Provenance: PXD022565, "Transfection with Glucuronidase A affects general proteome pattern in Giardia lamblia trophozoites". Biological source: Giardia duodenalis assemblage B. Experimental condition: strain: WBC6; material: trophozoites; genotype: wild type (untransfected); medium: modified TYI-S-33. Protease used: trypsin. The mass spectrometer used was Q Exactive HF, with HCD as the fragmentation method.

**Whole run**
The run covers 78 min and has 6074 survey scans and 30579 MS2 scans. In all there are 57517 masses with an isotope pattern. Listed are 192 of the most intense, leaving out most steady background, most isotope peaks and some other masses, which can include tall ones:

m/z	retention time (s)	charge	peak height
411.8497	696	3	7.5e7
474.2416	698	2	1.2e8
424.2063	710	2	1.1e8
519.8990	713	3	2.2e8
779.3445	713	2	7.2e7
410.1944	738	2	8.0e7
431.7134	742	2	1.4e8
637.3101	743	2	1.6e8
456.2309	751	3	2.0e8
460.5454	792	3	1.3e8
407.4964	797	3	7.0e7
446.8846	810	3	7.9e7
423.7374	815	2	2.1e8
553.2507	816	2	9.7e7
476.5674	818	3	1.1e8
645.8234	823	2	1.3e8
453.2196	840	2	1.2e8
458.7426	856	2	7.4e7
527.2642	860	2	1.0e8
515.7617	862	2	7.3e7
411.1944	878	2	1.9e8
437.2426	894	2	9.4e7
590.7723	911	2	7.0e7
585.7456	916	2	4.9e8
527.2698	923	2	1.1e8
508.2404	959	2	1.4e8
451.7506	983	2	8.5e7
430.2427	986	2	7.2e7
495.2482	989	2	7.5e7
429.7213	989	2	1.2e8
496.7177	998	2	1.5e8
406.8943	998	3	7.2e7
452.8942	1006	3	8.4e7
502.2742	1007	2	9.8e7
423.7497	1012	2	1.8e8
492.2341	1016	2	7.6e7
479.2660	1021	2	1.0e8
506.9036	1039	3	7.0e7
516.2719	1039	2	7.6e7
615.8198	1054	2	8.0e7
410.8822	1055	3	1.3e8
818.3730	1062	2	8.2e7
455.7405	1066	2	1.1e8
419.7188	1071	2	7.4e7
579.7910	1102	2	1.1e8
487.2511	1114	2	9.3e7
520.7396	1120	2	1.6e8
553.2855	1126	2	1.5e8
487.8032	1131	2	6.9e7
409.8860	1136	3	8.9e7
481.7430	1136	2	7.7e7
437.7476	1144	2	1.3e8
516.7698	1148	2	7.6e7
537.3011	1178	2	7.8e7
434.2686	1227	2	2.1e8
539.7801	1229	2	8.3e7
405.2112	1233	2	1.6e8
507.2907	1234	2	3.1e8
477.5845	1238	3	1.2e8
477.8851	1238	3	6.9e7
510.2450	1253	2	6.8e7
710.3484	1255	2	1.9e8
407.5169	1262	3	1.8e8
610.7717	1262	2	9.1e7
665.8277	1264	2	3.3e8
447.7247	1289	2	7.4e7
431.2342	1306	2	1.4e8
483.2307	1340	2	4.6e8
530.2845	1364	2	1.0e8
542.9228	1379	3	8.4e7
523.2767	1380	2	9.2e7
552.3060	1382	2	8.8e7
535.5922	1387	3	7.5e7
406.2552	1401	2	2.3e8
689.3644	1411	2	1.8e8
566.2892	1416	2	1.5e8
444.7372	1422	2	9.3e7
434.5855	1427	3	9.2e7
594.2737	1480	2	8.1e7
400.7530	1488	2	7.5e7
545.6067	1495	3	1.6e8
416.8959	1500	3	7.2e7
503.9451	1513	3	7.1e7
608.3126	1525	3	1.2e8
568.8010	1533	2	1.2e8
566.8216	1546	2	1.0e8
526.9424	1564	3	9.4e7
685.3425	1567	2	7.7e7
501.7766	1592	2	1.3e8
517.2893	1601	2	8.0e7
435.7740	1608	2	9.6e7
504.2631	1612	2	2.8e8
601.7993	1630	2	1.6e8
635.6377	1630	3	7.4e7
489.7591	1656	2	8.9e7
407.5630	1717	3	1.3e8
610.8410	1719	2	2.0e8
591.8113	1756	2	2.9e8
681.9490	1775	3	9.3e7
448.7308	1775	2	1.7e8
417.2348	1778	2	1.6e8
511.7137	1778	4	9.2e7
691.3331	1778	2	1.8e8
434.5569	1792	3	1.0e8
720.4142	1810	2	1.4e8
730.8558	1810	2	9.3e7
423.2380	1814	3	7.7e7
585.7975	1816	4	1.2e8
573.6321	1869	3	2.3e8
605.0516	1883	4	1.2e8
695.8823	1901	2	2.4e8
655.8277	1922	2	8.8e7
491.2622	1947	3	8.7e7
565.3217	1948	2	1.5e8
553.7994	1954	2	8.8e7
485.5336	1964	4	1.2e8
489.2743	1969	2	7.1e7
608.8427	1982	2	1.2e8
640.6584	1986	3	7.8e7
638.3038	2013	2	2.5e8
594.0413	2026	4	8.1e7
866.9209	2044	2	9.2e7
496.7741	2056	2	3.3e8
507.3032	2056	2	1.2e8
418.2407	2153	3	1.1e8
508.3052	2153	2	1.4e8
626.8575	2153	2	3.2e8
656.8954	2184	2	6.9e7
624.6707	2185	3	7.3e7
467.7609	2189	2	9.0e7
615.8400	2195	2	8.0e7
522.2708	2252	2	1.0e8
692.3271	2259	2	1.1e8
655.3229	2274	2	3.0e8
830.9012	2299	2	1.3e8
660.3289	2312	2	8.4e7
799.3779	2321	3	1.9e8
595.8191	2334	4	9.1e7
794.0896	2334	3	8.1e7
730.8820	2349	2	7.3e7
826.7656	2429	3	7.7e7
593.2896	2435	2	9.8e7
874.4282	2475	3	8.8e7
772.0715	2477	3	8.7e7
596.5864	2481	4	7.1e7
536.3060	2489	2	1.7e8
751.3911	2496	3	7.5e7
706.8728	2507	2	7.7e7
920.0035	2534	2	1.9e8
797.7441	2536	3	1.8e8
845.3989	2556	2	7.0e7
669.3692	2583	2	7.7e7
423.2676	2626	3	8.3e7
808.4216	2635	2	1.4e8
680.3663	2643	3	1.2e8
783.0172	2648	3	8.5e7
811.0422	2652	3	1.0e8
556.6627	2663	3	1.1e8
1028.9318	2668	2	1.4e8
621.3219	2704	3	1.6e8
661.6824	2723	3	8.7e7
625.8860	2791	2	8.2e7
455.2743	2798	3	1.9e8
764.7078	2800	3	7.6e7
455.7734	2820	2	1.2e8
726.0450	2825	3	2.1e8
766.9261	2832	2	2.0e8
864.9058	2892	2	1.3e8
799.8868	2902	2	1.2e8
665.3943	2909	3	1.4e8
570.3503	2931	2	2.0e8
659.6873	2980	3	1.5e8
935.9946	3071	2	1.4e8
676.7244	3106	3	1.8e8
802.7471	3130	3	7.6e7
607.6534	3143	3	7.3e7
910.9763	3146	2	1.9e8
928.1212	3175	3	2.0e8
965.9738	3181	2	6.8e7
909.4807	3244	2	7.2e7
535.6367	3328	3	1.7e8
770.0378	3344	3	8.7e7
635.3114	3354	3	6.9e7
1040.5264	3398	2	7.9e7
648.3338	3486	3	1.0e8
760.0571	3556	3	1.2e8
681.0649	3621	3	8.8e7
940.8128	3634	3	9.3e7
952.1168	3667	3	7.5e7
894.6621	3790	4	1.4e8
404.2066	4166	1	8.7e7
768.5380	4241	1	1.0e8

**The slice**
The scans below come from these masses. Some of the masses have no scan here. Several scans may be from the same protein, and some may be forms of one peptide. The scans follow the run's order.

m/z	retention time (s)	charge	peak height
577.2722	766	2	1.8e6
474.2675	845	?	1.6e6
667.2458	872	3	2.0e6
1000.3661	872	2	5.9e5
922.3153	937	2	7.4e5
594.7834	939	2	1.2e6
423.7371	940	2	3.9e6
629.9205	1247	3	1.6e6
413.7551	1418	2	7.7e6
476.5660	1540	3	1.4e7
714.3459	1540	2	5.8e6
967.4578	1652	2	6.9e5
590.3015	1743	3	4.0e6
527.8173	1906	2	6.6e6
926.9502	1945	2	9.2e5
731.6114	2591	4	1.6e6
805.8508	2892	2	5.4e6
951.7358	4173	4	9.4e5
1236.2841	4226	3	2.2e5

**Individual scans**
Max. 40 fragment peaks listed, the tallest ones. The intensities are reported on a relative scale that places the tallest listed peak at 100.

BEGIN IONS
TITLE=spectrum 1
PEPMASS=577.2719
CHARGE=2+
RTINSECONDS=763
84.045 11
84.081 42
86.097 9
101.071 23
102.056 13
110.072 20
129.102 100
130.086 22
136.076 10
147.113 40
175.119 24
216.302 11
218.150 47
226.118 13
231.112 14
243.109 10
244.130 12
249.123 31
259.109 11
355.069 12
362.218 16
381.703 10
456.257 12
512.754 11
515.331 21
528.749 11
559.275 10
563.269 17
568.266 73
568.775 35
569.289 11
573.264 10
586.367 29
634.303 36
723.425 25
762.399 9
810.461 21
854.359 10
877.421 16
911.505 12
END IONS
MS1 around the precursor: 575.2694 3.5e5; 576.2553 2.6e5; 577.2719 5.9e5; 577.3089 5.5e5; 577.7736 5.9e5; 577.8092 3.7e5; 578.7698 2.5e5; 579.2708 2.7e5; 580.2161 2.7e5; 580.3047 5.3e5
Proposed peptide: EFDKASEEAK (0.99)
Peaks accounted for: 84.05 (Imm-E-H2O), 84.08 (Imm-K-NH3), 102.06 (a1), 129.10 (y1-H2O), 130.09 (y1-NH3), 147.11 (y1), 218.15 (y2), 249.12 (a2), 259.11 (b2-H2O), 381.70 (y7++), 512.75 (y9++), 563.27 (y5), 568.27 (p-H2O++), 573.26 (b5-H2O), 634.30 (y6), 762.40 (y7), 877.42 (y8)
Probable co-eluting peptide: GGQTSHAAVVAR (2+), giving 175.12 (y1), 243.11 (b3), 515.33 (y5), 586.37 (y6), 723.43 (y7), 810.46 (y8), 911.51 (y9)

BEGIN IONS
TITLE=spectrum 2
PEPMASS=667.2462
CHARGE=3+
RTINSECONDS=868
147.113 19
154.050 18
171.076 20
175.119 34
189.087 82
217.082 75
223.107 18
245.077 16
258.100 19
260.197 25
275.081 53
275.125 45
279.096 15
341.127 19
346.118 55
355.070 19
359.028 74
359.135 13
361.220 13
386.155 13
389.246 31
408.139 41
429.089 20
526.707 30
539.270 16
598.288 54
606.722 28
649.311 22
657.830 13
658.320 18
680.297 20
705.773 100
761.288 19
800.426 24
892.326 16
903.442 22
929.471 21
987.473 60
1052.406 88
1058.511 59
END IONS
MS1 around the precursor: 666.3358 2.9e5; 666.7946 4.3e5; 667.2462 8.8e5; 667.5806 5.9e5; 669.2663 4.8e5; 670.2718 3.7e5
Proposed peptide: SEEDEPTC[+57.0215]PC[+57.0215]DC[+57.0215]C[+57.0215]GKR (0.90)
Peaks accounted for: 175.12 (y1), 189.09 (a2), 217.08 (b2), 245.08 (internal ED), 341.13 (internal PTC[+57.0215]-H2O), 359.14 (internal PTC[+57.0215]), 526.71 (y8++), 606.72 (y9++), 680.30 (y5), 705.77 (y11++), 761.29 (y12-H2O++), 892.33 (y14++), 1052.41 (y8)

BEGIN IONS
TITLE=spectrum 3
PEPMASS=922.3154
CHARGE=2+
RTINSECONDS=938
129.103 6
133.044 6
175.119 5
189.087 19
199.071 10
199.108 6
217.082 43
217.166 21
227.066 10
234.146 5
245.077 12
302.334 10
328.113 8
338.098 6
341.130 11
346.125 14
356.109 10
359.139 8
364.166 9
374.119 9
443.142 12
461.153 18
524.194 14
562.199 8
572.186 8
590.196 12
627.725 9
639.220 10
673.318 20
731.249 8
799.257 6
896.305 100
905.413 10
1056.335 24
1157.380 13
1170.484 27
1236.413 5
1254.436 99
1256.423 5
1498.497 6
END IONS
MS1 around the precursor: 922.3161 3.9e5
Relative to scan 2, the neutral mass is about 156.10 Da lighter. The peaks in common include that scan's b2. Shifted by that mass, divided by the ion's charge: that scan's y5 to 524.19 (y4 here), y8 to 896.31 (y7 here), y11++ to 627.73 (y10++ here).
Proposed peptide: SEEDEPTC[+57.0215]PC[+57.0215]DC[+57.0215]C[+57.0215]GK (0.99)
Peaks accounted for: 129.10 (y1-H2O), 133.04 (Imm-C(cam)), 189.09 (a2), 199.07 (b2-H2O), 199.11 (internal PT), 217.08 (b2), 227.07 (internal ED-H2O), 245.08 (internal ED), 328.11 (b3-H2O), 341.13 (internal PTC[+57.0215]-H2O), 346.13 (b3), 356.11 (internal EED-H2O), 359.14 (internal PTC[+57.0215]), 364.17 (y3), 374.12 (internal EED), 443.14 (b4-H2O), 461.15 (b4), 524.19 (y4), 562.20 (a5), 572.19 (b5-H2O), 590.20 (b5), 627.73 (y10++), 639.22 (y5), 731.25 (internal PTC[+57.0215]PC[+57.0215]D), 799.26 (y6), 896.31 (y7), 1056.34 (y8), 1157.38 (y9), 1236.41 (y10-H2O), 1254.44 (y10), 1498.50 (y12)

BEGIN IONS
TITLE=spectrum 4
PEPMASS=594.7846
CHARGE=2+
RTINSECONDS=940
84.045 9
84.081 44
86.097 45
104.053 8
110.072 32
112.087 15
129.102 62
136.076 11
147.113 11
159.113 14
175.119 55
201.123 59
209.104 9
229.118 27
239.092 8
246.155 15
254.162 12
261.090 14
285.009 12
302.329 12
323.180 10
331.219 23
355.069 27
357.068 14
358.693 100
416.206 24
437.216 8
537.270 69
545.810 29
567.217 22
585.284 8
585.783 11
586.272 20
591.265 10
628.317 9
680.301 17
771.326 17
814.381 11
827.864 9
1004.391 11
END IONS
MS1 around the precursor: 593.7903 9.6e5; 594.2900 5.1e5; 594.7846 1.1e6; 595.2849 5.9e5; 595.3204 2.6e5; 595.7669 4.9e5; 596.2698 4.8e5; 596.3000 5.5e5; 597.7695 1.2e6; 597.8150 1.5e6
Proposed peptide: DLEDAANERR (0.98)
Peaks accounted for: 84.05 (Imm-E-H2O), 86.10 (Imm-L/I), 112.09 (Imm-R-NH3), 175.12 (y1), 201.12 (a2), 229.12 (b2), 331.22 (y2), 358.69 (y6++), 416.21 (y7++), 537.27 (y9++), 585.78 (p-H2O++), 586.27 (p-NH3++), 628.32 (y5-NH3), 814.38 (y7-NH3)

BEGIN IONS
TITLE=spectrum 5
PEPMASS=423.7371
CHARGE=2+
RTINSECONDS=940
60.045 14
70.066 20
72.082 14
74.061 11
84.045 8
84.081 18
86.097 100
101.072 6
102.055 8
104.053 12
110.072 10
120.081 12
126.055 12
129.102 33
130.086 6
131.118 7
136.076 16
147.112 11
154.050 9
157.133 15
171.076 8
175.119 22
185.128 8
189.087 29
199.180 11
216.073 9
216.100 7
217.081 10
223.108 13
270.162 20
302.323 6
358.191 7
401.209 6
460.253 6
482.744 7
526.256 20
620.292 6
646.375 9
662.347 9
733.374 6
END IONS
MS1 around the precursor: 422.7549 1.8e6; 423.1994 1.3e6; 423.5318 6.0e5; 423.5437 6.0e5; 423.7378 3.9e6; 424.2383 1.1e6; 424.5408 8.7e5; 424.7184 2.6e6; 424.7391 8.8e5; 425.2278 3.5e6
Proposed peptide: LATTDVAR (0.99)
Peaks accounted for: 72.08 (Imm-V), 74.06 (Imm-T), 86.10 (Imm-L/I), 157.13 (a2), 175.12 (y1), 185.13 (b2), 358.19 (y7-H2O++), 460.25 (y4), 662.35 (y6)

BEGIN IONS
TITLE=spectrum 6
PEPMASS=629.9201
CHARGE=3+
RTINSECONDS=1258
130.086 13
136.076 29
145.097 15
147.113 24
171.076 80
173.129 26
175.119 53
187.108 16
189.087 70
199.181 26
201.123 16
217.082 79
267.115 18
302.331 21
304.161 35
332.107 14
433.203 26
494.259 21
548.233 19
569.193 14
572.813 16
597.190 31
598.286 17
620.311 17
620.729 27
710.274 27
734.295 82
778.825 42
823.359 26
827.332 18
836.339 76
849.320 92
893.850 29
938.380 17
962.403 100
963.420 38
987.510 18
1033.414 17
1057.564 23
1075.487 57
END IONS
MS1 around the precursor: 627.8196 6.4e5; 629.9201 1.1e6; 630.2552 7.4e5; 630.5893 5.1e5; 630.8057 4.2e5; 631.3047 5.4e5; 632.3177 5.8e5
Proposed peptide: TDDGDDGHLIDGEDEER (0.99)
Peaks accounted for: 175.12 (y1), 189.09 (a2), 217.08 (b2), 304.16 (y2), 332.11 (b3), 433.20 (y3), 548.23 (y4), 734.30 (y6), 778.83 (y14++), 827.33 (y15-H2O++), 836.34 (y15++), 849.32 (y7), 893.85 (y16++), 962.40 (y8), 1075.49 (y9)

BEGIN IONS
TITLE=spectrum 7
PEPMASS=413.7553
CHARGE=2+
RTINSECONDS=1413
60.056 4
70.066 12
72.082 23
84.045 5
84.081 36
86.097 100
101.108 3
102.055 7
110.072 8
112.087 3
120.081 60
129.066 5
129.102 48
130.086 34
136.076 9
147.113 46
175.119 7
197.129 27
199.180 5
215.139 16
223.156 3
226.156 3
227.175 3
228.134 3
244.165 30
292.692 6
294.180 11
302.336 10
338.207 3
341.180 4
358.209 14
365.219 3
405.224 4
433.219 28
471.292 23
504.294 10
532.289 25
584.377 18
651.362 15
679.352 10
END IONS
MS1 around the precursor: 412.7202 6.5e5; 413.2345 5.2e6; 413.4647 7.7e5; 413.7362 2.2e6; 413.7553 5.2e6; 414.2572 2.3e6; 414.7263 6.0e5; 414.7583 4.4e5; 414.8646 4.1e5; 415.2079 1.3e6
Proposed peptide: EIILNPK (0.99)
Peaks accounted for: 70.07 (Imm-P), 84.05 (Imm-E-H2O), 84.08 (Imm-K-NH3), 86.10 (Imm-L/I), 101.11 (Imm-K), 102.06 (a1), 129.10 (y1-H2O), 130.09 (y1-NH3), 147.11 (y1), 199.18 (internal II-CO), 215.14 (a2), 226.16 (y2-H2O), 227.18 (internal II), 228.13 (internal LN), 244.17 (y2), 292.69 (y5++), 338.21 (b3-H2O), 341.18 (y3-NH3), 358.21 (y3), 471.29 (y4), 584.38 (y5)

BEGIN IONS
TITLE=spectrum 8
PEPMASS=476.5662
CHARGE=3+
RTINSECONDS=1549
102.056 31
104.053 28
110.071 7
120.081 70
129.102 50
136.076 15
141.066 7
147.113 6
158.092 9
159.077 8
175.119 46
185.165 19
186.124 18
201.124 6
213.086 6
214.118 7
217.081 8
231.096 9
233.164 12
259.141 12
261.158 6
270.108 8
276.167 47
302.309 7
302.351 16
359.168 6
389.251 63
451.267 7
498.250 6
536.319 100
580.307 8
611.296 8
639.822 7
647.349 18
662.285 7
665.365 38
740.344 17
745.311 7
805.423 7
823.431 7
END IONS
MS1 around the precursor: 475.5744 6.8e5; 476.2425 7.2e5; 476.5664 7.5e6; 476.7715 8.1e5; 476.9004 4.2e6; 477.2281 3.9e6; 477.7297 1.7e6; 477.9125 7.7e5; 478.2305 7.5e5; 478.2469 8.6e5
Proposed peptide: MKDTEGTEFLTR (0.98)
Peaks accounted for: 102.06 (Imm-E), 104.05 (Imm-M), 120.08 (Imm-F), 141.07 (internal GT-H2O), 158.09 (y1-NH3), 159.08 (internal GT), 175.12 (y1), 186.12 (y3-H2O++), 213.09 (internal TE-H2O), 217.08 (internal DT), 231.10 (internal TE), 233.16 (internal FL-CO), 259.14 (y2-NH3), 261.16 (internal FL), 276.17 (y2), 389.25 (y3), 536.32 (y4), 639.82 (y11-H2O++), 647.35 (y5-H2O), 662.29 (b6), 665.37 (y5), 745.31 (b7-H2O), 805.42 (y7-H2O), 823.43 (y7)

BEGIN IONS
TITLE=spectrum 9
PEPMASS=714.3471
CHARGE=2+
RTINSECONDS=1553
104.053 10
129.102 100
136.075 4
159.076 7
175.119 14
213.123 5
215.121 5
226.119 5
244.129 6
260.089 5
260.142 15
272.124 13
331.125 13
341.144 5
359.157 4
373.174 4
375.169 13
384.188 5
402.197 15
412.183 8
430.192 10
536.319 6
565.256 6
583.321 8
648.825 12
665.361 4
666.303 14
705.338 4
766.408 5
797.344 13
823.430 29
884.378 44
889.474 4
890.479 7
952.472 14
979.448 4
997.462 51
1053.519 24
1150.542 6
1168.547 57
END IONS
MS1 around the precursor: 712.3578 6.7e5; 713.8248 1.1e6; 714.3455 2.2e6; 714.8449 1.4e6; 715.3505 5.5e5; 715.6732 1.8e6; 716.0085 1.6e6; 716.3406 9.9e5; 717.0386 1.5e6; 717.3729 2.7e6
Same neutral mass as scan 8, in a different charge state and at about the same time. Recurring here: scan 8's y1, y4, y5 and y7.
Proposed peptide: MKDTEGTEFLTR (0.99)
Peaks accounted for: 104.05 (Imm-M), 175.12 (y1), 260.14 (b2), 375.17 (b3), 536.32 (y4), 648.83 (y11++), 665.36 (y5), 705.34 (p-H2O++), 766.41 (y6), 823.43 (y7), 952.47 (y8), 1053.52 (y9), 1150.54 (y10-H2O), 1168.55 (y10)
Probable co-eluting peptide: ASDGVLSMTSSSER (2+), giving 159.08 (b2), 331.13 (b4), 430.19 (b5), 565.26 (y5), 666.30 (y6), 797.34 (y7), 884.38 (y8), 997.46 (y9)

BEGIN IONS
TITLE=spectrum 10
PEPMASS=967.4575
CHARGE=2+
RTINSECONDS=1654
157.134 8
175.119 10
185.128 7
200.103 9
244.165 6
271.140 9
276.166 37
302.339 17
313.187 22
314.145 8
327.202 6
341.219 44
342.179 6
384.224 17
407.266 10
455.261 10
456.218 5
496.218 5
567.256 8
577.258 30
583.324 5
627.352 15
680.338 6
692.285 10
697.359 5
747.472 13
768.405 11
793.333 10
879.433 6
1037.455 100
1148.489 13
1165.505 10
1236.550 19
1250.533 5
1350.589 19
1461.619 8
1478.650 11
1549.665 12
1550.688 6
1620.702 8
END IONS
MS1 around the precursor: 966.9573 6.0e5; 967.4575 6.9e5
Proposed peptide: ALQAAQNAQPFTDGEDTR with an M+1 precursor (0.99)
Peaks accounted for: 157.13 (a2), 175.12 (y1), 185.13 (b2), 200.10 (internal QA), 271.14 (internal QAA), 276.17 (y2), 313.19 (b3), 314.15 (internal AQN), 384.22 (b4), 455.26 (b5), 577.26 (y5), 583.32 (b6), 680.34 (b7-NH3), 692.29 (y6), 697.36 (b7), 768.41 (b8), 793.33 (y7), 879.43 (b9-NH3), 1037.46 (y9), 1148.49 (y10-NH3), 1165.51 (y10), 1236.55 (y11), 1350.59 (y12), 1461.62 (y13-NH3), 1478.65 (y13)

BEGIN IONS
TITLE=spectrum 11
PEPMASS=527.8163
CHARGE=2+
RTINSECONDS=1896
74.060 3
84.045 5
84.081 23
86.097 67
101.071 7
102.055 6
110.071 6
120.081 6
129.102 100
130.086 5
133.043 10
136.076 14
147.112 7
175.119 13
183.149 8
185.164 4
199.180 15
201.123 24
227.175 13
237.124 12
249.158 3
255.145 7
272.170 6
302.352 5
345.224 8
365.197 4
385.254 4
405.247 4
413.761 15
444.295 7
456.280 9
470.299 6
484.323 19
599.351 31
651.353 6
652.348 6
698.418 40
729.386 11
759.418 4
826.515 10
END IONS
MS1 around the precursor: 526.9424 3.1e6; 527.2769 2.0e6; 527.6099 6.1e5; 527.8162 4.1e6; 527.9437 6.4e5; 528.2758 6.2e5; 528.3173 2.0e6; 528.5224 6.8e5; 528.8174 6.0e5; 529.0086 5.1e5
Proposed peptide: DLKVDVIPR (0.99)
Peaks accounted for: 84.08 (Imm-K-NH3), 86.10 (Imm-L/I), 175.12 (y1), 201.12 (a2), 255.15 (y2-NH3), 272.17 (y2), 385.25 (y3), 405.25 (y7-NH3++), 413.76 (y7++), 456.28 (b4), 470.30 (y8++), 484.32 (y4), 599.35 (y5), 698.42 (y6), 826.52 (y7)

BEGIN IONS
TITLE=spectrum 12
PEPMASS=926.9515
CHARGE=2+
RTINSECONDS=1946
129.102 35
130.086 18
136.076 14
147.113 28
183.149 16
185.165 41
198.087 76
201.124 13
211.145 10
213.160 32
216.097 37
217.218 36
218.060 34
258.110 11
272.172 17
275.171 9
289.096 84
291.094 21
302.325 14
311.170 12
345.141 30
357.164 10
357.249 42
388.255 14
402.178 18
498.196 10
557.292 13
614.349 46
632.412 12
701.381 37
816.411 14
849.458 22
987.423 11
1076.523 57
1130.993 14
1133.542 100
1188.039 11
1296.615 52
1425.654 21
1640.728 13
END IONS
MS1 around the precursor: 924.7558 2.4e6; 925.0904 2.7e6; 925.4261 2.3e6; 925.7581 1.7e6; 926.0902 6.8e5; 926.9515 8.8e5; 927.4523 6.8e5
Proposed peptide: VLSQEYGPYDSPELQK (0.99)
Peaks accounted for: 129.10 (y1-H2O), 130.09 (y1-NH3), 136.08 (Imm-Y), 147.11 (y1), 185.17 (a2), 198.09 (internal SQ-H2O), 201.12 (internal LS), 213.16 (b2), 216.10 (internal SQ), 258.11 (internal QE), 275.17 (y2), 345.14 (internal SQE), 388.26 (y3), 557.29 (b5), 614.35 (y5), 701.38 (y6), 816.41 (y7), 1076.52 (y9), 1133.54 (y10), 1296.62 (y11), 1425.65 (y12), 1640.73 (y14)

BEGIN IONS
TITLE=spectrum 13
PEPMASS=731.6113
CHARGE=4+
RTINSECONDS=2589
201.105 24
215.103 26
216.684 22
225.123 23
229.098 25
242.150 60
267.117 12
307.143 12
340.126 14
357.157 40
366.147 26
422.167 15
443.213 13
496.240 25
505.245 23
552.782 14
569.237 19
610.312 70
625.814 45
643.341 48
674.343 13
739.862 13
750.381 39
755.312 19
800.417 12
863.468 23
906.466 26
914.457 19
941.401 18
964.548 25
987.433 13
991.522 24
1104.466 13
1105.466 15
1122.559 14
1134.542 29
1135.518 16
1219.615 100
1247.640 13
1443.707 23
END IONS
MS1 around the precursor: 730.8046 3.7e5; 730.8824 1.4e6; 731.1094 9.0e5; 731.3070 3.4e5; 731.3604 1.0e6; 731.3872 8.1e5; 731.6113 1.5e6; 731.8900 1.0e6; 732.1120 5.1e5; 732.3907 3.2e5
Proposed peptide: RAGHNLSEGSVQPM[+15.9949]PVLFDNDPELER (0.50)
Peaks accounted for: 496.24 (b10-H2O++), 505.25 (b10++), 643.34 (y5), 987.43 (y8), 1443.71 (y12)

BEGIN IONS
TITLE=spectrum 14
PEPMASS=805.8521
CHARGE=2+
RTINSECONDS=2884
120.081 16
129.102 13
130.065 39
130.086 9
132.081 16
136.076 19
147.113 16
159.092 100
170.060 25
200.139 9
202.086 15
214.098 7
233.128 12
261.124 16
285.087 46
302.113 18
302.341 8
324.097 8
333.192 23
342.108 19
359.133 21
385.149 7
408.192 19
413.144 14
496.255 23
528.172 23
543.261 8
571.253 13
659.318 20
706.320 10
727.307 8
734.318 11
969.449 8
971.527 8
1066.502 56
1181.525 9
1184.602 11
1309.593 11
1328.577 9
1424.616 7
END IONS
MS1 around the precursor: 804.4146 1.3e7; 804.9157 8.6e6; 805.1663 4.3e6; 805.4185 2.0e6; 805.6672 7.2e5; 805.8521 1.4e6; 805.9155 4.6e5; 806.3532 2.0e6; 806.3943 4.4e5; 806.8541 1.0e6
Proposed peptide: WDGADPYFYYWK (0.99)
Peaks accounted for: 120.08 (Imm-F), 129.10 (y1-H2O), 130.09 (y1-NH3), 136.08 (Imm-Y), 147.11 (y1), 159.09 (Imm-W), 233.13 (internal PY-CO), 261.12 (internal PY), 302.11 (b2), 333.19 (y2), 359.13 (b3), 408.19 (internal PYF), 496.26 (y3), 571.25 (internal PYFY), 659.32 (y4), 734.32 (internal PYFYY), 969.45 (y6), 1066.50 (y7), 1181.53 (y8), 1309.59 (y10), 1424.62 (y11)

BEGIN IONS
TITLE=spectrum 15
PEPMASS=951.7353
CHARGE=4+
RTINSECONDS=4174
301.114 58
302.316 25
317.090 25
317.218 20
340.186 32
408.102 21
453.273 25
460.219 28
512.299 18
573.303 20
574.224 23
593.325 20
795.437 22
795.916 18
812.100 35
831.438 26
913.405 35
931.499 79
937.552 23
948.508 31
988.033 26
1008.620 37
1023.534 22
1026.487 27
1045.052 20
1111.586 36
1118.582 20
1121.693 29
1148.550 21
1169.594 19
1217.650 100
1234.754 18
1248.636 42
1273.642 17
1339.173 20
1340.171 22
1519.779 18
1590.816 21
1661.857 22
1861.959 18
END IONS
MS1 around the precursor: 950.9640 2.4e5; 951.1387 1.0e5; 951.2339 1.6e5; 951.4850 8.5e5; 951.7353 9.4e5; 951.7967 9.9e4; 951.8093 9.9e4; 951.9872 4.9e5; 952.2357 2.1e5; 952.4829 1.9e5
Proposed peptide: NGEWSPLELVNEPTFNISIAASALHYGQAVFEGLK with an M+2 precursor (0.98)
Peaks accounted for: 301.11 (b3), 317.22 (y3), 340.19 (internal PLE), 453.27 (internal PLEL), 460.22 (internal PTFN), 573.30 (internal PTFNI), 574.22 (b5), 593.33 (y5), 795.92 (y15++), 812.10 (y23+++), 831.44 (y16++), 913.41 (b8), 931.50 (y18++), 948.51 (y9), 988.03 (y19++), 1026.49 (b9), 1045.05 (y20++), 1111.59 (y10), 1118.58 (y21++), 1217.65 (y23++), 1248.64 (y11), 1273.64 (y24-NH3++), 1339.17 (y25++), 1519.78 (y14), 1590.82 (y15), 1661.86 (y16), 1861.96 (y18)

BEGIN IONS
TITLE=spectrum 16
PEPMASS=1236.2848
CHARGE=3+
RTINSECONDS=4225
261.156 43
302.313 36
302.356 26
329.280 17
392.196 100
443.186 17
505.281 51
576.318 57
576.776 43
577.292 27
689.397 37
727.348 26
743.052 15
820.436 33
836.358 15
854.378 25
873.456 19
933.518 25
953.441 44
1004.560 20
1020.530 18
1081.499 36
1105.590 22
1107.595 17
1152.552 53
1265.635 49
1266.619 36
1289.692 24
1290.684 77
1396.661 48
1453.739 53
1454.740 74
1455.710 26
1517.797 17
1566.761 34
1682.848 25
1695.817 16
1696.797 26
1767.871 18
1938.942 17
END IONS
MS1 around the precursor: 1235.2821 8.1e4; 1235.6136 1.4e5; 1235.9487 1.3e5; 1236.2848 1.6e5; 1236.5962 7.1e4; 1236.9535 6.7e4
Proposed peptide: AAIAGDSHMVQALMGLEAGAQDLYGQTALMLAIMNK with an M+3 precursor (0.95)
Peaks accounted for: 261.16 (y2), 392.20 (y3), 505.28 (y4), 576.32 (y5), 576.78 (b12++), 689.40 (y6), 727.35 (b15++), 820.44 (y7), 836.36 (b9-H2O), 854.38 (b9), 933.52 (y8), 953.44 (b10), 1004.56 (y9), 1081.50 (b11), 1105.59 (y10), 1152.55 (b12), 1265.64 (b13), 1290.68 (y12), 1396.66 (b14), 1453.74 (y13), 1454.74 (y13 M+1), 1566.76 (b16), 1695.82 (b17)

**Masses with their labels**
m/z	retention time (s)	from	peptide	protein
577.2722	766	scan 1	EFDKASEEAK	Uncharacterized protein (A0A132NQK6)
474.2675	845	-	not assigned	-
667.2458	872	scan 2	SEEDEPTC[+57.0215]PC[+57.0215]DC[+57.0215]C[+57.0215]GKR	Uncharacterized protein (A0A132NQK6)
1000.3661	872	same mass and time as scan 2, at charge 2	SEEDEPTC[+57.0215]PC[+57.0215]DC[+57.0215]C[+57.0215]GKR	Uncharacterized protein (A0A132NQK6)
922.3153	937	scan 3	SEEDEPTC[+57.0215]PC[+57.0215]DC[+57.0215]C[+57.0215]GK	Uncharacterized protein (A0A132NQK6)
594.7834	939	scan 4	DLEDAANERR	Uncharacterized protein (A0A132NQK6)
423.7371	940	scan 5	LATTDVAR	-
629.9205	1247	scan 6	TDDGDDGHLIDGEDEER	-
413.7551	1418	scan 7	EIILNPK	-
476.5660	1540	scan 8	MKDTEGTEFLTR	-
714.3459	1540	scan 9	MKDTEGTEFLTR	-
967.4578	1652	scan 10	ALQAAQNAQPFTDGEDTR with an M+1 precursor	-
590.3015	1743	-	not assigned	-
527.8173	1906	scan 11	DLKVDVIPR	-
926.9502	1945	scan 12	VLSQEYGPYDSPELQK	-
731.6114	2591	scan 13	RAGHNLSEGSVQPM[+15.9949]PVLFDNDPELER (only a guess)	Uncharacterized protein (A0A132NQK6), if the peptide is right
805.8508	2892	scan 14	WDGADPYFYYWK	-
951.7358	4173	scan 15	NGEWSPLELVNEPTFNISIAASALHYGQAVFEGLK with an M+2 precursor	-
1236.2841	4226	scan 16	AAIAGDSHMVQALMGLEAGAQDLYGQTALMLAIMNK with an M+3 precursor	-

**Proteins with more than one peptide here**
- Scans 1, 2, 3 and 4: 4 peptides of Uncharacterized protein (QR46_3618, A0A132NQK6). These scans cover residues 586-595, 682-691 and 737-752 of its 761 residues. Scan 13 may belong here too.